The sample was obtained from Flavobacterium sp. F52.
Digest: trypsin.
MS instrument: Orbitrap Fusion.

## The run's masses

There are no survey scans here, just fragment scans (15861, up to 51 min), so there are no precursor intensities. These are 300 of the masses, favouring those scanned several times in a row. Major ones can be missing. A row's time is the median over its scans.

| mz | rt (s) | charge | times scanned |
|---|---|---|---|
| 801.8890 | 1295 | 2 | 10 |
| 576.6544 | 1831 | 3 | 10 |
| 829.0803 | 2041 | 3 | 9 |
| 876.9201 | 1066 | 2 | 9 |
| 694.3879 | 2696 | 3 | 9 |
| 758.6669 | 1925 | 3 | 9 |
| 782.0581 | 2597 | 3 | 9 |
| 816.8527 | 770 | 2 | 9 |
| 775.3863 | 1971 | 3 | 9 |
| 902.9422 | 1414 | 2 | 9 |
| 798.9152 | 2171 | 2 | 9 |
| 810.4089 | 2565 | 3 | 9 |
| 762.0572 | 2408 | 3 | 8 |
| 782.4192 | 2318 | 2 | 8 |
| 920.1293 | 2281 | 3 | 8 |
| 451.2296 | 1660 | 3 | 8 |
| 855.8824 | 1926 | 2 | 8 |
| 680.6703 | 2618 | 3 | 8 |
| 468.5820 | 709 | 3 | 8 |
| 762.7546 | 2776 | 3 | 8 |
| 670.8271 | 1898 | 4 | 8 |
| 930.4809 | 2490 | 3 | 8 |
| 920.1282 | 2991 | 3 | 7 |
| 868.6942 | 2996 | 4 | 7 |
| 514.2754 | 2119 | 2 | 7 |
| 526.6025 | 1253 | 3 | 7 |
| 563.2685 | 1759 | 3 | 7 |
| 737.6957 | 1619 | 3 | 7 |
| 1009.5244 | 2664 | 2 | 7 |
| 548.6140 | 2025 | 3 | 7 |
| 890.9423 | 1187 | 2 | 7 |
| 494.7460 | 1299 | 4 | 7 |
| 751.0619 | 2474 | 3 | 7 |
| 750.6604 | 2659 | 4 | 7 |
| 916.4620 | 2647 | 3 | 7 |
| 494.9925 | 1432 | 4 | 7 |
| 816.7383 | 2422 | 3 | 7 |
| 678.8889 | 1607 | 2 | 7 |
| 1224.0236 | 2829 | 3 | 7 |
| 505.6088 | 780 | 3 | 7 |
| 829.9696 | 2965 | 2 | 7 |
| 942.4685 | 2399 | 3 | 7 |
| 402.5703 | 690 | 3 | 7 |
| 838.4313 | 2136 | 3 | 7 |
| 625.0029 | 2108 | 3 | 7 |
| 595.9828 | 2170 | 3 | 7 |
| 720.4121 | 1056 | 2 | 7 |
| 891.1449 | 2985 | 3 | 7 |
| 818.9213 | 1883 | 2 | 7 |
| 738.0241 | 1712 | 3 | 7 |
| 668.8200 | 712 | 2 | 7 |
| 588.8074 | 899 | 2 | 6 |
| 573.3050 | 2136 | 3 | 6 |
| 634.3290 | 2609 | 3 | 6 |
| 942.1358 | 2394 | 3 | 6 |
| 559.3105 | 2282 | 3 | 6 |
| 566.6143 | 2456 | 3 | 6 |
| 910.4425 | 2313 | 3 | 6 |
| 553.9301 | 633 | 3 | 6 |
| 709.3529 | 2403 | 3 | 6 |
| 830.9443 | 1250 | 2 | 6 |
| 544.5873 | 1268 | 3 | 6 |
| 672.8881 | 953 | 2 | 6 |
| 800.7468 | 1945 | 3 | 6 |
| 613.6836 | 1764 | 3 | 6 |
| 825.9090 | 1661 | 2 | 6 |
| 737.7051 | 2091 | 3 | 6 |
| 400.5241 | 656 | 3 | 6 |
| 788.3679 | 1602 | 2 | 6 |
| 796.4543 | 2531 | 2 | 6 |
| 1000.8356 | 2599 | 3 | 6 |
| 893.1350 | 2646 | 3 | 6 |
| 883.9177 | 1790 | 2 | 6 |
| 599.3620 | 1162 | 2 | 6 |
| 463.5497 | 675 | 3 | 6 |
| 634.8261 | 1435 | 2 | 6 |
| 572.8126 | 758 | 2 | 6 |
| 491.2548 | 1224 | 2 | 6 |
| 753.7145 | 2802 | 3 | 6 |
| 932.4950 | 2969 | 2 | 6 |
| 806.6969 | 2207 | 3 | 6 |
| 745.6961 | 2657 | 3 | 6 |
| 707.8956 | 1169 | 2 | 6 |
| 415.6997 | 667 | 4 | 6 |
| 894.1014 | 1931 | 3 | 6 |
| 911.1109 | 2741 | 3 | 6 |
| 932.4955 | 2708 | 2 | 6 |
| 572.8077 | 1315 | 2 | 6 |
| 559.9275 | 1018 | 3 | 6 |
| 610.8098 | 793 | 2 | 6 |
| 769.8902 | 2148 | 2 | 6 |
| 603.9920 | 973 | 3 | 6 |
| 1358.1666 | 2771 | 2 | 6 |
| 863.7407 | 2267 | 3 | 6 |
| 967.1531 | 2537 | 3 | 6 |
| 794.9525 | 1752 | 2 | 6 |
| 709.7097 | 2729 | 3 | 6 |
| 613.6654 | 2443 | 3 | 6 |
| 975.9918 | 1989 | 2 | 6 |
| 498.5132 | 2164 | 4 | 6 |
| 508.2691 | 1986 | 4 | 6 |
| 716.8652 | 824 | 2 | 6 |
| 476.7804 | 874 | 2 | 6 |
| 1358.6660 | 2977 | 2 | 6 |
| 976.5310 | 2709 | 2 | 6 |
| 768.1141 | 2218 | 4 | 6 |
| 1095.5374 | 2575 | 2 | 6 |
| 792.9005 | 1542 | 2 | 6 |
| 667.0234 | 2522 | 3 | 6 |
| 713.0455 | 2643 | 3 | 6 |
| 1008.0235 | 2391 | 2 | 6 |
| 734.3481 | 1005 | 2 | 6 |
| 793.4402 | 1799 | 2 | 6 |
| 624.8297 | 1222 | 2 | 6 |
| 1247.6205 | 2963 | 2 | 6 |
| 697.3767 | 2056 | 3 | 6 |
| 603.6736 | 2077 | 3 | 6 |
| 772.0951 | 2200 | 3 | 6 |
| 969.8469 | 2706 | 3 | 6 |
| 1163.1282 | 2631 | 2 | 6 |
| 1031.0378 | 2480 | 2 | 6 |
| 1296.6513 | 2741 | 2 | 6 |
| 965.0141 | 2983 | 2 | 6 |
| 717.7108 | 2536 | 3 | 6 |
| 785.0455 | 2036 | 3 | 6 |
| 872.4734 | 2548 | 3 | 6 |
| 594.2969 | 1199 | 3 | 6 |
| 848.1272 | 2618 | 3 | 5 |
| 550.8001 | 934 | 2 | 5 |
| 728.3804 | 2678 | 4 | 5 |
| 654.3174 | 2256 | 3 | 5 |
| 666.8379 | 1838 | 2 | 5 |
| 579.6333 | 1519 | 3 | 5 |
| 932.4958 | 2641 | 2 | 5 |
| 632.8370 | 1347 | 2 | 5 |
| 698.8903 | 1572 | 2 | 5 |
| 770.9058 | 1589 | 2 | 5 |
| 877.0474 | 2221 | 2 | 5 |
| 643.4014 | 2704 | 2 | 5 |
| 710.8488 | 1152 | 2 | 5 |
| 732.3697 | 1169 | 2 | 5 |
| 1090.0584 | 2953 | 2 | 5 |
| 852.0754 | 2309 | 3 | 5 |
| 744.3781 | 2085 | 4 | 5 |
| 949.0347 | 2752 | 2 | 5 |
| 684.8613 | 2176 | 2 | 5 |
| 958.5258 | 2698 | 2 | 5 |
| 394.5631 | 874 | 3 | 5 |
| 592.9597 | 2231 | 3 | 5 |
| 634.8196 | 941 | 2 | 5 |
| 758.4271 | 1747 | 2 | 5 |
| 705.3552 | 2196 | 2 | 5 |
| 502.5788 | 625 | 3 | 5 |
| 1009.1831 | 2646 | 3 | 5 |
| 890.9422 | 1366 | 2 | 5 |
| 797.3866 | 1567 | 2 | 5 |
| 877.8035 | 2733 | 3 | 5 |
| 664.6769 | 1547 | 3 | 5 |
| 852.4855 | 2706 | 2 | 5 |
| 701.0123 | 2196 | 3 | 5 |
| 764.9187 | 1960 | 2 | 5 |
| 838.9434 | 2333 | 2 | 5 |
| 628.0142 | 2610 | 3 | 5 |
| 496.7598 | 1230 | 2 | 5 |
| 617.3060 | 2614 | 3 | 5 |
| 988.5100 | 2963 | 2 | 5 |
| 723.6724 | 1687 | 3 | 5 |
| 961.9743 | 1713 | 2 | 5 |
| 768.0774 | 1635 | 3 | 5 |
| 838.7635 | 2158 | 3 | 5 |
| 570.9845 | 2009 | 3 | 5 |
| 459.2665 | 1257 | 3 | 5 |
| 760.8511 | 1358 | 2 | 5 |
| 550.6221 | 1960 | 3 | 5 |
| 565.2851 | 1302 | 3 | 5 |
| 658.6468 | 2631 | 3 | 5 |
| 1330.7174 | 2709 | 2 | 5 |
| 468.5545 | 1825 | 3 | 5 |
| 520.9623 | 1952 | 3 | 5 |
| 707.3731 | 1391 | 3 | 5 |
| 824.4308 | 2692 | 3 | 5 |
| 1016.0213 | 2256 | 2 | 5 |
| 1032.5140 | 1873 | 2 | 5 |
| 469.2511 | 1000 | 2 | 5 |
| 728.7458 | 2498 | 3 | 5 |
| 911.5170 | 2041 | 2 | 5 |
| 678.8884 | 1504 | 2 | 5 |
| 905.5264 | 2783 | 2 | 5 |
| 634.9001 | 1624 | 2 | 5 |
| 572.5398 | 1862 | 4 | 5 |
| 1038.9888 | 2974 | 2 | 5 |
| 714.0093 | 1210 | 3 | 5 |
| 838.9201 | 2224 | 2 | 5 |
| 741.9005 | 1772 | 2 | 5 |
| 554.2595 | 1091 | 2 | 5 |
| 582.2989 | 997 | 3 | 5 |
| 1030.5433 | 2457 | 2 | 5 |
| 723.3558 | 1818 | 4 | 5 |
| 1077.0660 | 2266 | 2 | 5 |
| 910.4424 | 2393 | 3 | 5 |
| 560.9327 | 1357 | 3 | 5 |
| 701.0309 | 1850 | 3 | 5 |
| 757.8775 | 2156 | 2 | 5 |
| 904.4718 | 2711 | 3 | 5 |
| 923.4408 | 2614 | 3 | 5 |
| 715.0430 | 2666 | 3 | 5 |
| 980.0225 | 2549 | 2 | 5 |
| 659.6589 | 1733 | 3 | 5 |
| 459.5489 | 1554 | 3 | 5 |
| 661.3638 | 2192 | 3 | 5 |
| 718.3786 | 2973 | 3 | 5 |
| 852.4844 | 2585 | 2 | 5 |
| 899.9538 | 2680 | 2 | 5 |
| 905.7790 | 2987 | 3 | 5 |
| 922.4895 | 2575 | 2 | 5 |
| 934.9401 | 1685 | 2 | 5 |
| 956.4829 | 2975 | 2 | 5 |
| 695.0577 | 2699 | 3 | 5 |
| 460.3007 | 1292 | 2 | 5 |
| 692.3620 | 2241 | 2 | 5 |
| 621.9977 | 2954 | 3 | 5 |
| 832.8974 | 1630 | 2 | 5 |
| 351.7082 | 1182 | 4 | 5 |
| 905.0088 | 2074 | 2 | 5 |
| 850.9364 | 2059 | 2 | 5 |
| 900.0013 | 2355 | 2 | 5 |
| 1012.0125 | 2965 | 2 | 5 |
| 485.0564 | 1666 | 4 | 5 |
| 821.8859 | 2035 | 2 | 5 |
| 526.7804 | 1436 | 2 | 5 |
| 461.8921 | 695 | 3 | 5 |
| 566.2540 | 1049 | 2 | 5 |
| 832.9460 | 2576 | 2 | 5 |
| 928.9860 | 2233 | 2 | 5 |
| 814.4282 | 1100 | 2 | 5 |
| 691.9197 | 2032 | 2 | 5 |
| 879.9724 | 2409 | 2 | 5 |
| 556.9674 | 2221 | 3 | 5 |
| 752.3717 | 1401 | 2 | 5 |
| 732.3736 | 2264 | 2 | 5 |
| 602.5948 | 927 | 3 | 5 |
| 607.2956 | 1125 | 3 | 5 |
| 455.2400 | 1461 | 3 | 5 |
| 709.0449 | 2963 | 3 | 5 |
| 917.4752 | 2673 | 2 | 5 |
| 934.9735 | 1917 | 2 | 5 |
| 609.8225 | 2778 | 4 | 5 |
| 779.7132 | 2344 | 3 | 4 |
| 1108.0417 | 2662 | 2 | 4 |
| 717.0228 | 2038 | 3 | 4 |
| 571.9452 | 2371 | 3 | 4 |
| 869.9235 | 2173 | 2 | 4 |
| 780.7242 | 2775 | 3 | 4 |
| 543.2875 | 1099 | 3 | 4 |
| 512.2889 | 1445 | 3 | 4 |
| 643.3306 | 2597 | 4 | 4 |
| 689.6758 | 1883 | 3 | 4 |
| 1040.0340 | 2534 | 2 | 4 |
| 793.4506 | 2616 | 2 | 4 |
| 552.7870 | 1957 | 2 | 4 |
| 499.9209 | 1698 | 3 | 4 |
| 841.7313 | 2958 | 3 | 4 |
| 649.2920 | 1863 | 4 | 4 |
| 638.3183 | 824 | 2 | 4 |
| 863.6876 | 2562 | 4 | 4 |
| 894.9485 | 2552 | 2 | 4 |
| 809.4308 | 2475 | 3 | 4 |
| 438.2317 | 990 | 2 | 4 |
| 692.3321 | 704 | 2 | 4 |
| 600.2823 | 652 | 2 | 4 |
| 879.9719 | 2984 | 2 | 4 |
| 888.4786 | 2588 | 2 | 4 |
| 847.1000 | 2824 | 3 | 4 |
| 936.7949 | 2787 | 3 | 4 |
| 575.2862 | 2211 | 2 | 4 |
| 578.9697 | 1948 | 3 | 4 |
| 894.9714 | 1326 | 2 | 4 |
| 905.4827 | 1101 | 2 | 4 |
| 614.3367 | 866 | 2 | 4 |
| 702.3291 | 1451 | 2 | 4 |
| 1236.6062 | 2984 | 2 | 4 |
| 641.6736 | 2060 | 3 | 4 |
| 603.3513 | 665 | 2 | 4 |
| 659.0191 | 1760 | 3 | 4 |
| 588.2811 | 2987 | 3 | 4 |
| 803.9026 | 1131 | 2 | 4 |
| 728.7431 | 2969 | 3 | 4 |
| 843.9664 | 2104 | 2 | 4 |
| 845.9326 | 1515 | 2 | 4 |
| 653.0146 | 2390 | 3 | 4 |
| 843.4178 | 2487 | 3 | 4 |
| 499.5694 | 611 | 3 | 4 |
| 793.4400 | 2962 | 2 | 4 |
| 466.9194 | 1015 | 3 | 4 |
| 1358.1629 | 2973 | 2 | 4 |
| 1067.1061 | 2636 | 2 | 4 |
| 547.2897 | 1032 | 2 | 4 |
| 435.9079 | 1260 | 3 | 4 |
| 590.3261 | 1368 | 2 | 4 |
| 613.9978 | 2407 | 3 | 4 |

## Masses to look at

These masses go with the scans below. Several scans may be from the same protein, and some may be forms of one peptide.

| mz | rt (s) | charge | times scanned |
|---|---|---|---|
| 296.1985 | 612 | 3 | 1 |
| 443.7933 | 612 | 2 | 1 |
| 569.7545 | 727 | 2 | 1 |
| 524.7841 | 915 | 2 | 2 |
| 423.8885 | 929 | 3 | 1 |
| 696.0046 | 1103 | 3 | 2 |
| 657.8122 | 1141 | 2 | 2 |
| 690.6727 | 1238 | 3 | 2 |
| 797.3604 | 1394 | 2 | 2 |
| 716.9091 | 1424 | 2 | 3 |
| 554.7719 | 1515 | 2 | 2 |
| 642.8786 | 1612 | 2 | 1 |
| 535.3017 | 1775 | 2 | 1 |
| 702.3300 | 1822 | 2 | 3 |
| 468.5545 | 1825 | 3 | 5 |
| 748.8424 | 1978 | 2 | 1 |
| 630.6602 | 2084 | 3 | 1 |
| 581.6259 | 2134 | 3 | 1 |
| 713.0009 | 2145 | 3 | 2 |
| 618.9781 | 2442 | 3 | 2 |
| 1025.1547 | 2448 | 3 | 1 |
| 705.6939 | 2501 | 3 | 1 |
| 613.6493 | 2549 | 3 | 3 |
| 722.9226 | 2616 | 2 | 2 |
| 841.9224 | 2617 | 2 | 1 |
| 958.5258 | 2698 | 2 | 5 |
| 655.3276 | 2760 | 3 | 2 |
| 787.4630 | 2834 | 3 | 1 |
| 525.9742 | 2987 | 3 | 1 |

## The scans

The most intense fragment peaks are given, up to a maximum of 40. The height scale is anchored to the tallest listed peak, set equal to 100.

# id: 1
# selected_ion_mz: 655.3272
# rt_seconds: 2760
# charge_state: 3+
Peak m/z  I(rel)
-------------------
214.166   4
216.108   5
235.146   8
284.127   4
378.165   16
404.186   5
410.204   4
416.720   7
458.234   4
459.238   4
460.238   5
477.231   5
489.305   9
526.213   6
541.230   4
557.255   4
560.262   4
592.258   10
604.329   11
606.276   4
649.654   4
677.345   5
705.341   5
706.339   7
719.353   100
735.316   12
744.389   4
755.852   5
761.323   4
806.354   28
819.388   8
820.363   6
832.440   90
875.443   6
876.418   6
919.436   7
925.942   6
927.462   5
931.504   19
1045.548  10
Best match: DVYVEEALNVLDDLQTK
Match probability: 90%
Protein: Carboxyl-terminal processing protease (prc_2, A0AAC9GHC2, Flavobacterium anhuiense)
Assigned peaks: b3+ = 378.165 | y7++ = 416.720 | b4+ = 477.231 | y4+ = 489.305 | y5+ = 604.329 | b5+ = 606.276 | precursor-NH3+++ = 649.654 | y6+ = 719.353 | b6+ = 735.316 | y13++ = 744.389 | b7+ = 806.354 | y7+ = 832.440 | y15++ = 875.443 | b8+ = 919.436 | y8+ = 931.504 | y9+ = 1045.548

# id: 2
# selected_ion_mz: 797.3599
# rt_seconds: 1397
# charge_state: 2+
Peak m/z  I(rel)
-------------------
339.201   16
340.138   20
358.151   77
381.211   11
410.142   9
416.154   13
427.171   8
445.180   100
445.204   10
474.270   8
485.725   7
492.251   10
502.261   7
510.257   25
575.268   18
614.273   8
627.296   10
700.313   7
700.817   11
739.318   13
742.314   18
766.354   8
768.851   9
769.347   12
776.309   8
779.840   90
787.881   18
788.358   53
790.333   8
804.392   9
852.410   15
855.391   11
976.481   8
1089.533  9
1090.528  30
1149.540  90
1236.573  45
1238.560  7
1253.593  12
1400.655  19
Best match: GHYSPAEINDEFSK
Match probability: 99%
Protein: Carboxyl-terminal processing protease (prc_2, A0AAC9GHC2, Flavobacterium anhuiense)
Assigned peaks: b3-H2O+ = 340.138 | b3+ = 358.151 | y3+ = 381.211 | b4-H2O+ = 427.171 | b4+ = 445.180 | y4-H2O+ = 492.251 | y4+ = 510.257 | y10++ = 575.268 | y12++ = 700.313 | y12++ iso1 = 700.817 | y6+ = 739.318 | b7+ = 742.314 | y13++ = 768.851 | y13++ iso1 = 769.347 | precursor-H2O++ = 788.358 | y7+ = 852.410 | b8+ = 855.391 | y10+ = 1149.540 | y11+ = 1236.573

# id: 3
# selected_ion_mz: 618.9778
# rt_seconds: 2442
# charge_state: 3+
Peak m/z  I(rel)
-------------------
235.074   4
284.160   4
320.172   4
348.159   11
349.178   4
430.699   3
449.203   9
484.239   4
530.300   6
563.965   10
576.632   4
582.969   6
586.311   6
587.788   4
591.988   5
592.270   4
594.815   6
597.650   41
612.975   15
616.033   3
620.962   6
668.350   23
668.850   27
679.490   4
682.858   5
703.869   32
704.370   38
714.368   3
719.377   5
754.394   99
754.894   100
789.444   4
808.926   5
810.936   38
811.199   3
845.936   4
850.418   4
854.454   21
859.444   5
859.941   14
Best match: M(+15.99)SITAFENLISTAERR
Match probability: 90%
Protein: Magnesium chelatase subunit I (SAMN02927916_0047, A0ABY0M4V5, Flavobacterium anhuiense)
Assigned peaks: b2+ = 235.074 | b3-CH4SO+ = 284.160 | b3+ = 348.159 | b4+ = 449.203 | y9++ = 530.300 | y10-NH3++ = 586.311 | y10++ = 594.815 | precursor-CH4SO+++ = 597.650 | precursor-H2O+++ = 612.975 | y11++ = 668.350 | y11++ iso1 = 668.850 | y12++ = 703.869 | y12++ iso1 = 704.370 | y6+ = 719.377 | y13++ = 754.394 | y13++ iso1 = 754.894 | y14++ = 810.936 | y15-NH3++ = 845.936 | y15++ = 854.454

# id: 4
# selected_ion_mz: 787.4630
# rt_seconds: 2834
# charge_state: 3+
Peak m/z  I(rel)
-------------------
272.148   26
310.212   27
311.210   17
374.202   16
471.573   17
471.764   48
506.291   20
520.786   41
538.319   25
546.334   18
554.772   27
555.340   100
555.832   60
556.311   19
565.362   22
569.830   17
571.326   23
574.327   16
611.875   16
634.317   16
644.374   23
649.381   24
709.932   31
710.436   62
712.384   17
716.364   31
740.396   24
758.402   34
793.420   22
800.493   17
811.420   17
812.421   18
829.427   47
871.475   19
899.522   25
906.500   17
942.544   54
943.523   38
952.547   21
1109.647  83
Best match: ALVTQASSAIPVIPLYISLLYK
Match probability: 90%
Protein: Enoyl-[acyl-carrier-protein] reductase [NADH] (fabV, A0AAC9D6F0, Flavobacterium anhuiense)
Assigned peaks: internal IPV = 310.212 | y9-H2O++ = 546.334 | y9++ = 555.340 | y10++ = 611.875 | y12++ = 709.932 | b8-H2O+ = 740.396 | b8+ = 758.402 | b9-H2O+ = 811.420 | b9-NH3+ = 812.421 | b9+ = 829.427 | y7+ = 899.522 | y9+ = 1109.647

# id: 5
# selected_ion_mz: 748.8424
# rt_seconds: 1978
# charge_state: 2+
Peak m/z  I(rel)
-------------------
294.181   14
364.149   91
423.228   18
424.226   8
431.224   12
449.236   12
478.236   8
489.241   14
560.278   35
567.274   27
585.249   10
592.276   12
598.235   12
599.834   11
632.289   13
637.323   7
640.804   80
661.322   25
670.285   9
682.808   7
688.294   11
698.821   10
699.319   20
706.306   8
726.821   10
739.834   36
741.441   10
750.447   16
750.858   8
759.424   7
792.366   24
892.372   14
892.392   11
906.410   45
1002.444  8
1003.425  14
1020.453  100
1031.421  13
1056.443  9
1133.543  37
Best match: TDFINNMTHEFK
Match probability: 99%
Protein: histidine kinase (yycG, A0AAC9D6A3, Flavobacterium anhuiense)
Assigned peaks: y2+ = 294.181 | b3+ = 364.149 | y3+ = 423.228 | internal FINN = 489.241 | y4+ = 560.278 | y9++ = 567.274 | y10-NH3++ = 632.289 | y10++ = 640.804 | y5+ = 661.322 | b6-NH3+ = 688.294 | precursor-H2O++ = 739.834 | y6+ = 792.366 | y7+ = 906.410 | y8-H2O+ = 1002.444 | y8-NH3+ = 1003.425 | y8+ = 1020.453 | b9-H2O+ = 1056.443 | y9+ = 1133.543

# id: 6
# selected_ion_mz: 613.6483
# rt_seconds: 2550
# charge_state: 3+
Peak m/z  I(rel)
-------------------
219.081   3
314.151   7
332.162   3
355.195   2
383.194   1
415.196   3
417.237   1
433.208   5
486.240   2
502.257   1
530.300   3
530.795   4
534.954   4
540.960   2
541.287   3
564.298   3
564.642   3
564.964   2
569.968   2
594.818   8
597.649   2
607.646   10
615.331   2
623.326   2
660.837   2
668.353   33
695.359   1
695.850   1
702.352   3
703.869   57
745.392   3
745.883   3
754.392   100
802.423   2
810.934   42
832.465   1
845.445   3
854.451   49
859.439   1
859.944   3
Compared with scan 3, the neutral mass is about 15.99 Da lighter. Shared peaks include scan 3's y9++, y10++, y11++, y12++, y13++, y14++ and y15++. Shifted by that mass: that scan's b2+ to 219.081, b3+ to 332.162, b4+ to 433.208.
Best match: MSITAFENLISTAERR
Match probability: 99%
Protein: Magnesium chelatase subunit I (SAMN02927916_0047, A0ABY0M4V5, Flavobacterium anhuiense)
Assigned peaks: b2+ = 219.081 | b3-H2O+ = 314.151 | b3+ = 332.162 | b4-H2O+ = 415.196 | b4+ = 433.208 | b5-H2O+ = 486.240 | y9++ = 530.300 | y14+++ = 540.960 | y15+++ = 569.968 | y10++ = 594.818 | precursor-H2O+++ = 607.646 | y11++ = 668.353 | y12-NH3++ = 695.359 | y6-NH3+ = 702.352 | y12++ = 703.869 | y13-H2O++ = 745.392 | y13-NH3++ = 745.883 | y13++ = 754.392 | y14-NH3++ = 802.423 | y14++ = 810.934 | y7+ = 832.465 | y15-H2O++ = 845.445 | y15++ = 854.451

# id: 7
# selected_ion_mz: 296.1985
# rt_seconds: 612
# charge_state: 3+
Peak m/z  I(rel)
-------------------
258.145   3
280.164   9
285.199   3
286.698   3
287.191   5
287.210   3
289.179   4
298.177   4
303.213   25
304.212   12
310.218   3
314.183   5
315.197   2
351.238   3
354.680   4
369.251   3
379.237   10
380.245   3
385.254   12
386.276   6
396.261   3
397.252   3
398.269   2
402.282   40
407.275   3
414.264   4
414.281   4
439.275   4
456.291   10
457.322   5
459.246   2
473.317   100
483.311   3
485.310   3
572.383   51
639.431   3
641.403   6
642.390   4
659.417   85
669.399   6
Best match: KVSVAVKR
Match probability: 98%
Protein: Small ribosomal subunit protein bS18 (rpsR, A0A1G5GV17, Flavobacterium anhuiense)
Assigned peaks: internal SVA = 258.145 | y2-H2O+ = 285.199 | y5++ = 286.698 | a3+ = 287.210 | b3-NH3+ = 298.177 | y2+ = 303.213 | b3+ = 315.197 | y3-NH3+ = 385.254 | a4+ = 386.276 | b4-H2O+ = 396.261 | b4-NH3+ = 397.252 | y3+ = 402.282 | b4+ = 414.264 | y4-NH3+ = 456.291 | y4+ = 473.317 | b5+ = 485.310 | y5+ = 572.383 | y6-H2O+ = 641.403 | y6-NH3+ = 642.390 | y6+ = 659.417

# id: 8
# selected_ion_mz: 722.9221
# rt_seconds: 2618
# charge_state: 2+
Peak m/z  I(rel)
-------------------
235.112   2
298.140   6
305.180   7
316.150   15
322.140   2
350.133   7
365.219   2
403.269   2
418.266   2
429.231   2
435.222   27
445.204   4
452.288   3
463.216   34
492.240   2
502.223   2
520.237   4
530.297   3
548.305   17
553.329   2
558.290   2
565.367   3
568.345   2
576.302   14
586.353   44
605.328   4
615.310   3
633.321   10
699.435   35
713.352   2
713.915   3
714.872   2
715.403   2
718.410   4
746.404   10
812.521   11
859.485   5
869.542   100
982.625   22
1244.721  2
Best match: LSDFIGIIPAITGK
Match probability: 99%
Protein: Magnesium chelatase subunit I (SAMN02927916_0047, A0ABY0M4V5, Flavobacterium anhuiense)
Assigned peaks: b3-H2O+ = 298.140 | y3+ = 305.180 | b3+ = 316.150 | internal SDF = 350.133 | y4+ = 418.266 | a4+ = 435.222 | b4-H2O+ = 445.204 | b4+ = 463.216 | a5+ = 548.305 | b5-H2O+ = 558.290 | y6-H2O+ = 568.345 | b5+ = 576.302 | y6+ = 586.353 | a6+ = 605.328 | b6-H2O+ = 615.310 | b6+ = 633.321 | y7+ = 699.435 | precursor-H2O++ = 713.915 | a7+ = 718.410 | b7+ = 746.404 | y8+ = 812.521 | b8+ = 859.485 | y9+ = 869.542 | y10+ = 982.625 | y12+ = 1244.721

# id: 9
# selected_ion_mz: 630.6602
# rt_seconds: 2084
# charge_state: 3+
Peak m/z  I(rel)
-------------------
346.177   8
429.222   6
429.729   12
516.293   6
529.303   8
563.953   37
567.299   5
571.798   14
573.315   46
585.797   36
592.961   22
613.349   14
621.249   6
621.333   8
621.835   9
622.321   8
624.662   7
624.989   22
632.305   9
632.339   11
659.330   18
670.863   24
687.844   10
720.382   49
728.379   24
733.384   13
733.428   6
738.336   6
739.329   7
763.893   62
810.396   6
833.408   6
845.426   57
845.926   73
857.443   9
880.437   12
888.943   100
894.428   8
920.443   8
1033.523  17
Best match: LSYADDRVIHFGMIPR
Match probability: 99%
Protein: Magnesium chelatase subunit I (SAMN02927916_0047, A0ABY0M4V5, Flavobacterium anhuiense)
Assigned peaks: b3-H2O+ = 346.177 | y7++ = 429.222 | y4+ = 516.293 | y14+++ = 563.953 | y5+ = 573.315 | b10++ = 585.797 | y15+++ = 592.961 | y10++ = 613.349 | b11++ = 659.330 | y11++ = 670.863 | b12++ = 687.844 | y6+ = 720.382 | y12++ = 728.379 | y13++ = 763.893 | y14++ = 845.426 | y14++ iso1 = 845.926 | y7+ = 857.443 | y15-NH3++ = 880.437 | y15++ = 888.943 | b8+ = 920.443 | b9+ = 1033.523

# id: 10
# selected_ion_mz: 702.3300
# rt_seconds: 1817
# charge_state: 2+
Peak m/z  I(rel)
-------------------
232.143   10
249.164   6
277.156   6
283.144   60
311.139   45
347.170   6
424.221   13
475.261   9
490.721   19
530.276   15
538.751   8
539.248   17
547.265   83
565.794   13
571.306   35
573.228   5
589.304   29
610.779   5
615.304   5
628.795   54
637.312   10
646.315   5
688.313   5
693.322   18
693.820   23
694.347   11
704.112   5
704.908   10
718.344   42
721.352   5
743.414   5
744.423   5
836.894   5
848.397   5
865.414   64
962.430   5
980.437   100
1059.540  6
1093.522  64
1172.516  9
Best match: FYIDFENKDGR
Match probability: 99%
Protein: Carboxyl-terminal processing protease (prc_2, A0AAC9GHC2, Flavobacterium anhuiense)
Assigned peaks: y2+ = 232.143 | a2+ = 283.144 | b2+ = 311.139 | y3+ = 347.170 | b3+ = 424.221 | y4+ = 475.261 | y8++ = 490.721 | y9-NH3++ = 538.751 | b4+ = 539.248 | y9++ = 547.265 | y5+ = 589.304 | y10++ = 628.795 | precursor-H2O++ = 693.322 | precursor-NH3++ = 693.820 | y6+ = 718.344 | y7+ = 865.414 | y8-H2O+ = 962.430 | y8+ = 980.437 | y9+ = 1093.522 | b9+ = 1172.516

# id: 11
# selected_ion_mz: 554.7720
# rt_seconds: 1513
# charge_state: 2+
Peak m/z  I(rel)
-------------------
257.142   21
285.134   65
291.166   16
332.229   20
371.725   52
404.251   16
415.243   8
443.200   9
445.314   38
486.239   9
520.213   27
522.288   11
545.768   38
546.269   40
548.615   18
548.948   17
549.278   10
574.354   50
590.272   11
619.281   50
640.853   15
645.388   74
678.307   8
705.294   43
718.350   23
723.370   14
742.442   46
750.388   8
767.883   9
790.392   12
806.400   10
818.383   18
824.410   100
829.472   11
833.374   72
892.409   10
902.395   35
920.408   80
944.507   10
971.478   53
Best match: HFTGFDISGK
Match probability: 99%
Protein: Lysine--tRNA ligase (lysS, A0A444W0X9, Flavobacterium anhuiense)
Assigned peaks: a2+ = 257.142 | b2+ = 285.134 | y3+ = 291.166 | y4+ = 404.251 | b4+ = 443.200 | y9++ = 486.239 | precursor-H2O++ = 545.768 | precursor-NH3++ = 546.269 | b5+ = 590.272 | b6+ = 705.294 | y7+ = 723.370 | a7+ = 790.392 | y8-H2O+ = 806.400 | b7+ = 818.383 | y8+ = 824.410 | y9+ = 971.478

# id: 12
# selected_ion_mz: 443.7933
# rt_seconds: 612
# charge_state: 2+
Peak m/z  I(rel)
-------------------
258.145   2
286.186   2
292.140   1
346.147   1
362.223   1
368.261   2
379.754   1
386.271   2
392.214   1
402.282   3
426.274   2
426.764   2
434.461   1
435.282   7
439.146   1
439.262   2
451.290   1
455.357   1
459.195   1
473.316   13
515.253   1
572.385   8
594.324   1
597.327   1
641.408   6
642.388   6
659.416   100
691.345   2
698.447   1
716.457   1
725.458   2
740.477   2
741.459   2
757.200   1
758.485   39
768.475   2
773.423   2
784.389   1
Same neutral mass as scan 7, in a different charge state and at about the same time. Shared peaks include scan 7's y3+, y4+, y5+ and y6+.
Best match: KVSVAVKR
Match probability: 99%
Protein: Small ribosomal subunit protein bS18 (rpsR, A0A1G5GV17, Flavobacterium anhuiense)
Assigned peaks: internal SVA = 258.145 | y2-NH3+ = 286.186 | y3+ = 402.282 | precursor-NH3++ = 435.282 | y4+ = 473.316 | y5+ = 572.385 | y6-H2O+ = 641.408 | y6-NH3+ = 642.388 | y6+ = 659.416 | y7-H2O+ = 740.477 | y7-NH3+ = 741.459 | y7+ = 758.485

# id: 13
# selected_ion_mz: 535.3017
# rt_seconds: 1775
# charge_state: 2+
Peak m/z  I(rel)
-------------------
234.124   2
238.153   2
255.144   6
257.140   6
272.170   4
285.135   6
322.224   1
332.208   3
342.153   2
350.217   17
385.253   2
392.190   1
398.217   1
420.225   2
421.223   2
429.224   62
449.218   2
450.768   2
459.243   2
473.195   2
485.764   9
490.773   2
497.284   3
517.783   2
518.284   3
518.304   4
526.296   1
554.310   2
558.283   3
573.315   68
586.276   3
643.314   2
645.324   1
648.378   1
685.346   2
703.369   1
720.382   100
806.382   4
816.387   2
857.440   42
Compared with scan 9, the neutral mass is about 820.37 Da lighter. Recurring here: scan 9's y5+, y6+, y7+ and y7++.
Best match: VIHFGMIPR
Match probability: 99%
Protein: Magnesium chelatase subunit I (SAMN02927916_0047, A0ABY0M4V5, Flavobacterium anhuiense)
Assigned peaks: y2-NH3+ = 255.144 | internal HF-CO = 257.140 | y2+ = 272.170 | internal HF = 285.135 | a3+ = 322.224 | b3-H2O+ = 332.208 | internal HFG = 342.153 | b3+ = 350.217 | y3+ = 385.253 | internal IHF = 398.217 | y7++ = 429.224 | internal FGMI = 449.218 | internal HFGM = 473.195 | y8++ = 485.764 | b4+ = 497.284 | precursor-H2O++ = 526.296 | b5+ = 554.310 | y5+ = 573.315 | b6+ = 685.346 | y6+ = 720.382 | y7+ = 857.440

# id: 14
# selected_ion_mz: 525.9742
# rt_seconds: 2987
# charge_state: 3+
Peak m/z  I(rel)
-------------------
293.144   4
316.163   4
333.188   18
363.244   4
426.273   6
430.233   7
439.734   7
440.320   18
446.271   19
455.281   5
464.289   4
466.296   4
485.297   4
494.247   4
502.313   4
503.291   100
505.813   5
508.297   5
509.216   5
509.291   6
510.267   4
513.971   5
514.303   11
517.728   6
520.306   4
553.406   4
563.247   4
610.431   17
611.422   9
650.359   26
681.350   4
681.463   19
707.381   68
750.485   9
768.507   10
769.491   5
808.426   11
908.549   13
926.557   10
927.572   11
Best match: KVLVIGASTGFGLASR
Match probability: 99%
Protein: Enoyl-[acyl-carrier-protein] reductase [NADH] (fabV, A0AAC9D6F0, Flavobacterium anhuiense)
Assigned peaks: y3-NH3+ = 316.163 | y3+ = 333.188 | b9-H2O++ = 426.273 | b4+ = 440.320 | y4+ = 446.271 | y5+ = 503.291 | precursor-NH3+++ = 520.306 | b5+ = 553.406 | b6+ = 610.431 | y6+ = 650.359 | b7+ = 681.463 | y7+ = 707.381 | b8-H2O+ = 750.485 | y8+ = 808.426 | b10-H2O+ = 908.549 | b10+ = 926.557

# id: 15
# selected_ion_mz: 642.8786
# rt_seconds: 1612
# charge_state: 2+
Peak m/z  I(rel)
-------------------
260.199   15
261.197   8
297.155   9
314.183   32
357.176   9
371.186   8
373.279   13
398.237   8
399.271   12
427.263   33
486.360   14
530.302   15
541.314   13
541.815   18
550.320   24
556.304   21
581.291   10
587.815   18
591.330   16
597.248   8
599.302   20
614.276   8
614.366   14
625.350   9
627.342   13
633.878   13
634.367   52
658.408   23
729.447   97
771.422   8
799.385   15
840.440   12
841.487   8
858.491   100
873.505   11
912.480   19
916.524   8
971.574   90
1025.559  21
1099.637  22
Best match: GKQLEAGDLILK
Match probability: 99%
Protein: Carboxyl-terminal processing protease (prc_2, A0AAC9GHC2, Flavobacterium anhuiense)
Assigned peaks: y2+ = 260.199 | b3-NH3+ = 297.155 | b3+ = 314.183 | internal AGDL = 357.176 | y3+ = 373.279 | a4+ = 399.271 | b4+ = 427.263 | y4+ = 486.360 | y10-H2O++ = 541.314 | y10-NH3++ = 541.815 | y10++ = 550.320 | b5+ = 556.304 | y11++ = 614.366 | b6+ = 627.342 | precursor-H2O++ = 633.878 | precursor-NH3++ = 634.367 | y6+ = 658.408 | y7+ = 729.447 | b8+ = 799.385 | y8+ = 858.491 | b9+ = 912.480 | y9+ = 971.574 | b10+ = 1025.559 | y10+ = 1099.637

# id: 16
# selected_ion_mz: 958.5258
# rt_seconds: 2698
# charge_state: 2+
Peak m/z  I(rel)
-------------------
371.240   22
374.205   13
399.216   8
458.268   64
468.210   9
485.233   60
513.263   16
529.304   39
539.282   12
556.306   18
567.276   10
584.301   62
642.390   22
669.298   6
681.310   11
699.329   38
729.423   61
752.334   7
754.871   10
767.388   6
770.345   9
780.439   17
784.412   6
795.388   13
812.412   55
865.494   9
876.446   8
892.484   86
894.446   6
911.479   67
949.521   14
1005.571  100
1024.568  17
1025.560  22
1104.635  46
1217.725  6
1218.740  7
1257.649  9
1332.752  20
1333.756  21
Best match: ADLGQVDLVIYSLASPVR
Match probability: 99%
Protein: Enoyl-[acyl-carrier-protein] reductase [NADH] (fabV, A0AAC9D6F0, Flavobacterium anhuiense)
Assigned peaks: y3+ = 371.240 | y4+ = 458.268 | b5-NH3+ = 468.210 | b5+ = 485.233 | y5+ = 529.304 | a6+ = 556.306 | b6-NH3+ = 567.276 | b6+ = 584.301 | y6+ = 642.390 | b7-H2O+ = 681.310 | b7+ = 699.329 | y7+ = 729.423 | y14++ = 780.439 | a8+ = 784.412 | b8-NH3+ = 795.388 | b8+ = 812.412 | y16++ = 865.494 | y8+ = 892.484 | b9-NH3+ = 894.446 | b9+ = 911.479 | precursor-H2O++ = 949.521 | y9+ = 1005.571 | b10+ = 1024.568 | y10+ = 1104.635 | y11+ = 1217.725 | y12+ = 1332.752 | y12+ iso1 = 1333.756

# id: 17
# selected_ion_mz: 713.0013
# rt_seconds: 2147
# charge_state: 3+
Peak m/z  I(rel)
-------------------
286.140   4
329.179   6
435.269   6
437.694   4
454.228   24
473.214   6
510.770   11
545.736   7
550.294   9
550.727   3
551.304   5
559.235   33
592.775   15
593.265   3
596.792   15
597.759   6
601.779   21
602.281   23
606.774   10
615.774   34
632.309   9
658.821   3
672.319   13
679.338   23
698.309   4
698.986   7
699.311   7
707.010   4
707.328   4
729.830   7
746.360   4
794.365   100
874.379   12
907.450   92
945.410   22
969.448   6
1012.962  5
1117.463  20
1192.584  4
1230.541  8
Best match: LSEKGDDEAN(+0.98)GIIDEDFLR
Match probability: 85%
Lower-ranked matches: anything else [15%]
Protein: Lysine--tRNA ligase (lysS, A0A444W0X9, Flavobacterium anhuiense)
Assigned peaks: internal N(+0.98)GI = 286.140 | y3+ = 435.269 | b8++ = 437.694 | y7++ = 454.228 | b9++ = 473.214 | y8++ = 510.770 | y4+ = 550.294 | b11-NH3++ = 550.727 | b11++ = 559.235 | y10++ = 596.792 | b12-H2O++ = 606.774 | b12++ = 615.774 | y11++ = 632.309 | b13++ = 672.319 | y5+ = 679.338 | precursor-NH3+++ = 707.328 | b14++ = 729.830 | y6+ = 794.365 | b8+ = 874.379 | y7+ = 907.450 | b9+ = 945.410 | b11+ = 1117.463 | y10+ = 1192.584 | b12+ = 1230.541

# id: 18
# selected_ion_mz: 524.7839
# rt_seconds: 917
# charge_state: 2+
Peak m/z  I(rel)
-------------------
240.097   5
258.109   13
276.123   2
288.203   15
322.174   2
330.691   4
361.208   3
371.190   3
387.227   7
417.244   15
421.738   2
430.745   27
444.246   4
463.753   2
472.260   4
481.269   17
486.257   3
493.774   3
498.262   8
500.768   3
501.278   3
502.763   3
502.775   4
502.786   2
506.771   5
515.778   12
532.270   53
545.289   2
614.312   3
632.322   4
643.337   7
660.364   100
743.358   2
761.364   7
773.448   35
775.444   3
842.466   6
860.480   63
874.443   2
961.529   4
Best match: STSIKDELR
Match probability: 99%
Protein: Magnesium chelatase subunit I (SAMN02927916_0047, A0ABY0M4V5, Flavobacterium anhuiense)
Assigned peaks: b3-H2O+ = 258.109 | y2+ = 288.203 | y5-NH3++ = 322.174 | y5++ = 330.691 | b4-H2O+ = 371.190 | y6++ = 387.227 | y3+ = 417.244 | y7-H2O++ = 421.738 | y7++ = 430.745 | internal SIKD = 444.246 | y8-H2O++ = 472.260 | y8++ = 481.269 | internal IKDE = 486.257 | precursor-H2O++ = 515.778 | y4+ = 532.270 | b6-H2O+ = 614.312 | b6+ = 632.322 | y5-NH3+ = 643.337 | y5+ = 660.364 | b7-H2O+ = 743.358 | b7+ = 761.364 | y6+ = 773.448 | y7-H2O+ = 842.466 | y7+ = 860.480 | b8+ = 874.443 | y8+ = 961.529

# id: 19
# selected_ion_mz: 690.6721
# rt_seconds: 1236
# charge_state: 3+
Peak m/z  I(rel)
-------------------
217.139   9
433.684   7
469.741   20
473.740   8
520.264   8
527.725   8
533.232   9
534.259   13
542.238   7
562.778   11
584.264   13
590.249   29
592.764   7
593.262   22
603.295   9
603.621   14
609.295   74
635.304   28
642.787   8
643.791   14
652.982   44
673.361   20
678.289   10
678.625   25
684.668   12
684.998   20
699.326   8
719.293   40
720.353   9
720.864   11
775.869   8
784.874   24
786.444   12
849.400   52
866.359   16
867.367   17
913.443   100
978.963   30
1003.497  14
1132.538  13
Best match: IMKEEGIHEGC(+57.02)IEQIQR
Match probability: 99%
Protein: Enoyl-[acyl-carrier-protein] reductase [NADH] (fabV, A0AAC9D6F0, Flavobacterium anhuiense)
Assigned peaks: a2+ = 217.139 | b8++ = 469.741 | y7++ = 473.740 | b9++ = 534.259 | y15+++ = 609.295 | y10++ = 635.304 | b11++ = 642.787 | y16+++ = 652.982 | y5+ = 673.361 | precursor-H2O+++ = 684.668 | precursor-NH3+++ = 684.998 | b12++ = 699.326 | y12++ = 720.353 | y13-H2O++ = 775.869 | y13++ = 784.874 | y6+ = 786.444 | y14++ = 849.400 | y15++ = 913.443 | y16++ = 978.963 | y8+ = 1003.497 | y9+ = 1132.538
Likely co-fragmented peptide: IDRYYSSESTFEGDNER, 3+, precursor 689.97. Ions: y4+ = 533.232 | y5+ = 590.249 | y6+ = 719.293 | y7+ = 866.359

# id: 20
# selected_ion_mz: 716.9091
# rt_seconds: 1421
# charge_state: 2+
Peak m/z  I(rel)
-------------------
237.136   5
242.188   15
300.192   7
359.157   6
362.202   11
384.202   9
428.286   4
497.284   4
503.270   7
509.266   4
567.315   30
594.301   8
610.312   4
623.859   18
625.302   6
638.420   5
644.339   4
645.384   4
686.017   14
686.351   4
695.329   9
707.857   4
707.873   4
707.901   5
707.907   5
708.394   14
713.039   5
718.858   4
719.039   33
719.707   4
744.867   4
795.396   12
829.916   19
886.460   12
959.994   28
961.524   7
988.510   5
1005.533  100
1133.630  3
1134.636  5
Best match: SVLKPIGQTFTNK
Match probability: 99%
Protein: Enoyl-[acyl-carrier-protein] reductase [NADH] (fabV, A0AAC9D6F0, Flavobacterium anhuiense)
Assigned peaks: internal LK = 242.188 | b3+ = 300.192 | y3+ = 362.202 | b4+ = 428.286 | y9++ = 503.270 | y4+ = 509.266 | y10++ = 567.315 | y5+ = 610.312 | y11++ = 623.859 | b6+ = 638.420 | internal PIGQTF = 644.339 | precursor-H2O++ = 707.907 | precursor-NH3++ = 708.394 | y7+ = 795.396 | y9-NH3+ = 988.510 | y9+ = 1005.533 | y10+ = 1133.630

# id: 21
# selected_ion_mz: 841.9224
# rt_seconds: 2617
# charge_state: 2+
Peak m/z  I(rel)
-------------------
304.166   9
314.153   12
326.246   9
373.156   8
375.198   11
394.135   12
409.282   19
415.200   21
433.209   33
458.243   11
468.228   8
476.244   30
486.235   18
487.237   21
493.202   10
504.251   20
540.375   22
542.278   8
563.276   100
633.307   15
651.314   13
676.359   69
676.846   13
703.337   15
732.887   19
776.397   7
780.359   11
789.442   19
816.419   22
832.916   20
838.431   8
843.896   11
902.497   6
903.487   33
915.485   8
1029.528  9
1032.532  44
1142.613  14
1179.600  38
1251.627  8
Against scan 6, this peptide measures about 156.09 Da lighter. The peaks in common include that scan's b4+. Shifted by that mass, divided by the ion's charge: that scan's y7+ to 676.359 (y6+ here), y14++ to 732.887 (y13++ here), y15++ to 776.397 (y14++ here).
Best match: MSITAFENLISTAER
Match probability: 99%
Protein: Magnesium chelatase subunit I (SAMN02927916_0047, A0ABY0M4V5, Flavobacterium anhuiense)
Assigned peaks: y2+ = 304.166 | b3-H2O+ = 314.153 | y3+ = 375.198 | b4-H2O+ = 415.200 | b4+ = 433.209 | y4+ = 476.244 | b5-H2O+ = 486.235 | b5+ = 504.251 | y5+ = 563.276 | b6-H2O+ = 633.307 | b6+ = 651.314 | y6+ = 676.359 | y13++ = 732.887 | y14++ = 776.397 | b7+ = 780.359 | y7+ = 789.442 | precursor-H2O++ = 832.916 | y8+ = 903.487 | y9+ = 1032.532 | y10+ = 1179.600
Likely co-fragmented peptide: IIVTLLNVLEQNNAK, 2+, precursor 841.49. Ions: b3+ = 326.246 | b5+ = 540.375 | y6+ = 703.337 | y7+ = 816.419 | y8+ = 915.485 | y9+ = 1029.528 | y10+ = 1142.613

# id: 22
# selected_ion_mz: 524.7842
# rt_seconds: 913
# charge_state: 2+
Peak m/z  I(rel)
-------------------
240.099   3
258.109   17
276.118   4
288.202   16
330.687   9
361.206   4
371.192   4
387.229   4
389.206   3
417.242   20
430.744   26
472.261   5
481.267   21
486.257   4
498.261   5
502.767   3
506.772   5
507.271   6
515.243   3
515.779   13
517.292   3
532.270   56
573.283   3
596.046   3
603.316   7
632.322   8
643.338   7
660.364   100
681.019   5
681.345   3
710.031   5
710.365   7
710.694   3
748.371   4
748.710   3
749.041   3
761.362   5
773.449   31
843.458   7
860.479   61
The same precursor as scan 18 and at about the same time. Shared peaks include that scan's y4+, y5+, y5++, y6+, y6++, y7+, y7++ and y8++.
Best match: STSIKDELR
Match probability: 99%
Protein: Magnesium chelatase subunit I (SAMN02927916_0047, A0ABY0M4V5, Flavobacterium anhuiense)
Assigned peaks: b3-H2O+ = 258.109 | b3+ = 276.118 | y2+ = 288.202 | y5++ = 330.687 | b4-H2O+ = 371.192 | y6++ = 387.229 | y3+ = 417.242 | y7++ = 430.744 | y8-H2O++ = 472.261 | y8++ = 481.267 | internal IKDE = 486.257 | y4-NH3+ = 515.243 | precursor-H2O++ = 515.779 | b5+ = 517.292 | y4+ = 532.270 | b6+ = 632.322 | y5-NH3+ = 643.338 | y5+ = 660.364 | b7+ = 761.362 | y6+ = 773.449 | y7-NH3+ = 843.458 | y7+ = 860.479

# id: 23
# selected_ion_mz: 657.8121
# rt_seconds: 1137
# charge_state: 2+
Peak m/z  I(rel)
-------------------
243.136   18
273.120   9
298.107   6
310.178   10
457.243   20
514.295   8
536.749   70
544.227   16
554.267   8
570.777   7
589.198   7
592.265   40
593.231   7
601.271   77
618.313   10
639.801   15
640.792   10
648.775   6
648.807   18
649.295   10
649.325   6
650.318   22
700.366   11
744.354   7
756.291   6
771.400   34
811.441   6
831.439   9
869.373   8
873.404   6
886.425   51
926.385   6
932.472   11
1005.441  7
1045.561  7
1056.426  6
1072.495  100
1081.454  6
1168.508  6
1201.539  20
Best match: unidentified

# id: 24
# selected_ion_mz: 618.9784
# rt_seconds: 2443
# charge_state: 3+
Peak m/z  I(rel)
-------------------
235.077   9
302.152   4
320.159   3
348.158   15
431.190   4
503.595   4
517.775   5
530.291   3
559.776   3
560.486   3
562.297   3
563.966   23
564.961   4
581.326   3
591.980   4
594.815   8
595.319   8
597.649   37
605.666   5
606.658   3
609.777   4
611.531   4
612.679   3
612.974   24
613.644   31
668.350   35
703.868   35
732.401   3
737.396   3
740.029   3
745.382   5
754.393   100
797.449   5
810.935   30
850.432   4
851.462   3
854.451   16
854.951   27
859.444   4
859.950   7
Same precursor as scan 3 and at about the same time. The peaks in common include scan 3's b3+, y9++, y10++, y11++, y12++, y13++, y14++ and y15++.
Best match: M(+15.99)SITAFENLISTAERR
Match probability: 90%
Protein: Magnesium chelatase subunit I (SAMN02927916_0047, A0ABY0M4V5, Flavobacterium anhuiense)
Assigned peaks: b2+ = 235.077 | a3+ = 320.159 | b3+ = 348.158 | b4-H2O+ = 431.190 | y9++ = 530.291 | y10++ = 594.815 | y10++ iso1 = 595.319 | precursor-CH4SO+++ = 597.649 | precursor-H2O+++ = 612.974 | y11++ = 668.350 | y12++ = 703.868 | y13-H2O++ = 745.382 | y13++ = 754.393 | y14++ = 810.935 | y15++ = 854.451 | y15++ iso1 = 854.951

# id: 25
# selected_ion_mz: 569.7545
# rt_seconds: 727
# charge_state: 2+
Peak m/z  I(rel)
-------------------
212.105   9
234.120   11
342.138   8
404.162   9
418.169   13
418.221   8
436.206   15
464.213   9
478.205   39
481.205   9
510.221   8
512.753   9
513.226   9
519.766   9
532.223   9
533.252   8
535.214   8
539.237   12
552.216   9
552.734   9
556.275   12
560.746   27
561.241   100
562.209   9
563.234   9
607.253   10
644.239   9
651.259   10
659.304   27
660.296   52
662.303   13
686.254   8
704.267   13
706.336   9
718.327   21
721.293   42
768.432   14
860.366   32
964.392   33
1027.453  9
Best match: NFRNEGMDR
Match probability: 99%
Protein: Lysine--tRNA ligase (lysS, A0A444W0X9, Flavobacterium anhuiense)
Assigned peaks: a2+ = 234.120 | y3-NH3+ = 404.162 | b3+ = 418.221 | y4+ = 478.205 | precursor-H2O++ = 560.746 | precursor-NH3++ = 561.241 | y5+ = 607.253 | y6-NH3+ = 704.267 | b6+ = 718.327 | y6+ = 721.293 | y7-NH3+ = 860.366 | b8+ = 964.392

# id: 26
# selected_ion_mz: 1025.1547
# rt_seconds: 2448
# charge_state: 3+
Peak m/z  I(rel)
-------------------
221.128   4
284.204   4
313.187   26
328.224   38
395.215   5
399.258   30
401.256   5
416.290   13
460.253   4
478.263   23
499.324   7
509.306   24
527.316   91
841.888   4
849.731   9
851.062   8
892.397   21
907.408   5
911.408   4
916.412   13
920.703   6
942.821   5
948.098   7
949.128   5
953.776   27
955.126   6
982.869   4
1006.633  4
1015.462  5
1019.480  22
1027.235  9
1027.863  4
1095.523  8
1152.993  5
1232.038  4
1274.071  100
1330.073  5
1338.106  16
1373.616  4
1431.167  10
Best match: TILAQPFNYNVDETFNADYEHIPYAK
Match probability: 60%
Lower-ranked matches: anything else [40%]
Protein: Carboxyl-terminal processing protease (prc_2, A0AAC9GHC2, Flavobacterium anhuiense), if the peptide is right
Assigned peaks: internal LAQ = 313.187 | b3+ = 328.224 | b4+ = 399.258 | y4-H2O+ = 460.253 | y4+ = 478.263 | a5+ = 499.324 | b5-H2O+ = 509.306 | b5+ = 527.316 | y24+++ = 953.776 | precursor-NH3+++ = 1019.480 | y21++ = 1274.071 | y22++ = 1338.106 | y23++ = 1373.616

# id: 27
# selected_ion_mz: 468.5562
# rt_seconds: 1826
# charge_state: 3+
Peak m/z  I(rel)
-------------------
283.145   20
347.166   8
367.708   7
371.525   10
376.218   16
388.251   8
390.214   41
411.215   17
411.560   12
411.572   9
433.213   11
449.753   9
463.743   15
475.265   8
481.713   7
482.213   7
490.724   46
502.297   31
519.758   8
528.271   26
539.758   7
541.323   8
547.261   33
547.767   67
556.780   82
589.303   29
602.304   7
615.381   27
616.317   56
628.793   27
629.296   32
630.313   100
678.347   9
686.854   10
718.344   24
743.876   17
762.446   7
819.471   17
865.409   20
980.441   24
The same neutral mass as scan 10, at another charge and at about the same time. The peaks in common include scan 10's y4+, y5+, y6+, y7+, y8+, y8++, y9++ and y10++.
Best match: FYIDFENKDGR
Match probability: 99%
Protein: Carboxyl-terminal processing protease (prc_2, A0AAC9GHC2, Flavobacterium anhuiense)
Assigned peaks: a2+ = 283.145 | y3+ = 347.166 | y7++ = 433.213 | y4+ = 475.265 | y8-H2O++ = 481.713 | y8-NH3++ = 482.213 | y8++ = 490.724 | y9++ = 547.261 | y5+ = 589.303 | y10++ = 628.793 | y10++ iso1 = 629.296 | y6+ = 718.344 | y7+ = 865.409 | y8+ = 980.441

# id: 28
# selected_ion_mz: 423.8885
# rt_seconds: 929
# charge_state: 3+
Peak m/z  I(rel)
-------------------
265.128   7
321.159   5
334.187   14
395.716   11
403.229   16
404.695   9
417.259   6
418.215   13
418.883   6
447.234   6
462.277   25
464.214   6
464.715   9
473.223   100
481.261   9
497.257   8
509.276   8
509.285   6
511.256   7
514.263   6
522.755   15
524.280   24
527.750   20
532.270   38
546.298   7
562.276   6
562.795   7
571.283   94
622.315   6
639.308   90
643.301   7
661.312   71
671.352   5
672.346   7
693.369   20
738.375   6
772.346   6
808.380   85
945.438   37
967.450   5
Best match: KPVHFEEIDR
Match probability: 99%
Assigned peaks: internal PVH = 334.187 | y3+ = 403.229 | y6++ = 404.695 | precursor-NH3+++ = 418.215 | b4+ = 462.277 | y7-H2O++ = 464.214 | y7++ = 473.223 | y4-H2O+ = 514.263 | y8++ = 522.755 | y4+ = 532.270 | y9-H2O++ = 562.276 | y9++ = 571.283 | y5-H2O+ = 643.301 | y5+ = 661.312 | y6+ = 808.380 | y7+ = 945.438

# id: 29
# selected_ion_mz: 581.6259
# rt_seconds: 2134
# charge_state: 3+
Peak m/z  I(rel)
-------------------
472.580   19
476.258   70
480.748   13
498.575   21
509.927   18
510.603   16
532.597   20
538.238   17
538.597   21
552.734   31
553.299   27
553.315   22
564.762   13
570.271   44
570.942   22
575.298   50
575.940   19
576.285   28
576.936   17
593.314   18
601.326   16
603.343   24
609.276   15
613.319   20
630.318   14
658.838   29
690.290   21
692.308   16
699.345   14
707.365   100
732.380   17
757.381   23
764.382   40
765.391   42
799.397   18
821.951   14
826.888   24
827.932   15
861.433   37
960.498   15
Best match: TNNPN(+0.98)QLVTFHPFGR
Match probability: 95%
Protein: Endoglucanase (BB050_03341, A0AAC9GJ98, Flavobacterium anhuiense)
Assigned peaks: y4+ = 476.258 | y8++ = 480.748 | y13+++ = 509.927 | internal PN(+0.98)QLV = 553.299 | precursor-NH3+++ = 575.940 | y10++ = 601.326 | y5+ = 613.319 | y11++ = 658.838 | y12++ = 707.365 | y13++ = 764.382 | y7+ = 861.433 | y8+ = 960.498

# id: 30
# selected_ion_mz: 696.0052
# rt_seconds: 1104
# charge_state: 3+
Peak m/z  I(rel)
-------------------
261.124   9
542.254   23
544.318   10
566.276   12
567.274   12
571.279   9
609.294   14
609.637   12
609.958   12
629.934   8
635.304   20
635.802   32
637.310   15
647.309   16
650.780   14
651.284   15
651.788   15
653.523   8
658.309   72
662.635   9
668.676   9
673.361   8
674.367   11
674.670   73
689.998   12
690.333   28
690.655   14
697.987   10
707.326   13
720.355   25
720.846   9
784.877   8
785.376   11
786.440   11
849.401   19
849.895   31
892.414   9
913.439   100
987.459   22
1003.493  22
Compared with scan 19, the neutral mass is about 16.00 Da heavier. Recurring here: that scan's y6+, y8+, y10++, y12++, y13++, y14++, y15++ and y15+++. Shifted by that mass, divided by the ion's charge: scan 19's b9++ to 542.254, b11++ to 650.780, b12++ to 707.326, y16+++ to 658.309.
Best match: IM(+15.99)KEEGIHEGC(+57.02)IEQIQR
Match probability: 99%
Protein: Enoyl-[acyl-carrier-protein] reductase [NADH] (fabV, A0AAC9D6F0, Flavobacterium anhuiense)
Assigned peaks: b2+ = 261.124 | b9++ = 542.254 | y4+ = 544.318 | y15+++ = 609.294 | y10++ = 635.304 | b5+ = 647.309 | b11++ = 650.780 | b11++ iso1 = 651.284 | b11++ iso2 = 651.788 | y16+++ = 658.309 | y5+ = 673.361 | precursor-CH4SO+++ = 674.670 | precursor-H2O+++ = 689.998 | precursor-NH3+++ = 690.333 | b12++ = 707.326 | y12++ = 720.355 | y13++ = 784.877 | y13++ iso1 = 785.376 | y6+ = 786.440 | y14++ = 849.401 | y14++ iso1 = 849.895 | b15++ = 892.414 | y15++ = 913.439 | y8+ = 1003.493

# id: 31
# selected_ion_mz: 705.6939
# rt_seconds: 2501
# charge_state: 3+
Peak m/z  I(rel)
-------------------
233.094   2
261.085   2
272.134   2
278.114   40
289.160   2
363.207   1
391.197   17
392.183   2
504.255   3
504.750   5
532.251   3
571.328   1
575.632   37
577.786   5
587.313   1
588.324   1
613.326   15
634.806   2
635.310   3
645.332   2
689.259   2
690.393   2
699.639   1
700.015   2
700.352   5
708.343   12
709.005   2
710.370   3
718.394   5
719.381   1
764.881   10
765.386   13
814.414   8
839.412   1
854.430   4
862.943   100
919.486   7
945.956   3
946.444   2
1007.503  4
Best match: YNIPVIFNFPAGHIQDNR
Match probability: 99%
Assigned peaks: b2-NH3+ = 261.085 | y2-NH3+ = 272.134 | b2+ = 278.114 | y2+ = 289.160 | a3+ = 363.207 | b3+ = 391.197 | y9++ = 504.255 | y4+ = 532.251 | y15+++ = 575.632 | y10++ = 577.786 | b5+ = 587.313 | y16+++ = 613.326 | y11++ = 634.806 | y11++ iso1 = 635.310 | y5+ = 645.332 | precursor-NH3+++ = 700.015 | y12++ = 708.343 | internal PVIFNF = 718.394 | y13++ = 764.881 | y13++ iso1 = 765.386 | y14++ = 814.414 | y7+ = 839.412 | y15-NH3++ = 854.430 | y15++ = 862.943 | y16++ = 919.486 | y9+ = 1007.503

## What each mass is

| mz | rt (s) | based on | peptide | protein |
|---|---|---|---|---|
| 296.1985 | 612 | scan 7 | KVSVAVKR | rpsR |
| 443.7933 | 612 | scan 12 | KVSVAVKR | rpsR |
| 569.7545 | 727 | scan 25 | NFRNEGMDR | lysS |
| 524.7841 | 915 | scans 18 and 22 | STSIKDELR | Magnesium chelatase subunit I (A0ABY0M4V5) |
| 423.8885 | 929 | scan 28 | KPVHFEEIDR | - |
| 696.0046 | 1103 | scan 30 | IM(+15.99)KEEGIHEGC(+57.02)IEQIQR | fabV |
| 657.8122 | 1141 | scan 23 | unassigned | - |
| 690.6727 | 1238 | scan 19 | IMKEEGIHEGC(+57.02)IEQIQR | fabV |
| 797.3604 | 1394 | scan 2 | GHYSPAEINDEFSK | Carboxyl-terminal processing protease (A0AAC9GHC2) |
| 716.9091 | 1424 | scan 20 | SVLKPIGQTFTNK | fabV |
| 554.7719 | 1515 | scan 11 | HFTGFDISGK | lysS |
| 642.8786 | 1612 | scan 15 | GKQLEAGDLILK | Carboxyl-terminal processing protease (A0AAC9GHC2) |
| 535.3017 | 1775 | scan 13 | VIHFGMIPR | Magnesium chelatase subunit I (A0ABY0M4V5) |
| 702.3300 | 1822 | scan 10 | FYIDFENKDGR | Carboxyl-terminal processing protease (A0AAC9GHC2) |
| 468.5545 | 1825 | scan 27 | FYIDFENKDGR | Carboxyl-terminal processing protease (A0AAC9GHC2) |
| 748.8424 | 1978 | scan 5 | TDFINNMTHEFK | yycG |
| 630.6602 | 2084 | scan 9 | LSYADDRVIHFGMIPR | Magnesium chelatase subunit I (A0ABY0M4V5) |
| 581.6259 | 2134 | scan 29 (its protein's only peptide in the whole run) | TNNPN(+0.98)QLVTFHPFGR | Endoglucanase (A0AAC9GJ98) (rests on one peptide) |
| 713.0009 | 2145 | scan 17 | LSEKGDDEAN(+0.98)GIIDEDFLR | lysS |
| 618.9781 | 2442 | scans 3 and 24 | M(+15.99)SITAFENLISTAERR | Magnesium chelatase subunit I (A0ABY0M4V5) |
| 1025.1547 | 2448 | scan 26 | TILAQPFNYNVDETFNADYEHIPYAK (uncertain) | Carboxyl-terminal processing protease (A0AAC9GHC2), if the peptide is right |
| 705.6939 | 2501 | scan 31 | YNIPVIFNFPAGHIQDNR | - |
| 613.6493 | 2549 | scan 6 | MSITAFENLISTAERR | Magnesium chelatase subunit I (A0ABY0M4V5) |
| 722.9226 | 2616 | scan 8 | LSDFIGIIPAITGK | Magnesium chelatase subunit I (A0ABY0M4V5) |
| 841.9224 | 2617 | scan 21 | MSITAFENLISTAER | Magnesium chelatase subunit I (A0ABY0M4V5) |
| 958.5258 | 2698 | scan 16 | ADLGQVDLVIYSLASPVR | fabV |
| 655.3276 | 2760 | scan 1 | DVYVEEALNVLDDLQTK | Carboxyl-terminal processing protease (A0AAC9GHC2) |
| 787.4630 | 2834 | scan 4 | ALVTQASSAIPVIPLYISLLYK | fabV |
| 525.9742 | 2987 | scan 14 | KVLVIGASTGFGLASR | fabV |

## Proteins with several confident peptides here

- Scans 1, 2, 10, 15 and 27: 4 peptides of Carboxyl-terminal processing protease (prc_2, A0AAC9GHC2, Flavobacterium anhuiense). These scans cover residues 57-70, 295-306, 385-395 and 692-708 of its 727 residues. Scan 26 may belong here too.
- Scans 3, 6, 8, 9, 13, 18, 21, 22 and 24: 6 peptides of Magnesium chelatase subunit I (SAMN02927916_0047, A0ABY0M4V5, Flavobacterium anhuiense). These scans cover residues 19-27, 160-175, 310-325 and 338-351 of its 487 residues.
- Scans 4, 14, 16, 19, 20 and 30: 5 peptides of Enoyl-[acyl-carrier-protein] reductase [NADH] (fabV, A0AAC9D6F0, Flavobacterium anhuiense). These scans cover residues 42-57, 126-143, 154-166 and 271-309 of its 396 residues.
- Scans 11, 17 and 25: 3 peptides of Lysine--tRNA ligase (lysS, A0A444W0X9, Flavobacterium anhuiense). These scans cover residues 255-263, 329-338 and 438-456 of its 567 residues.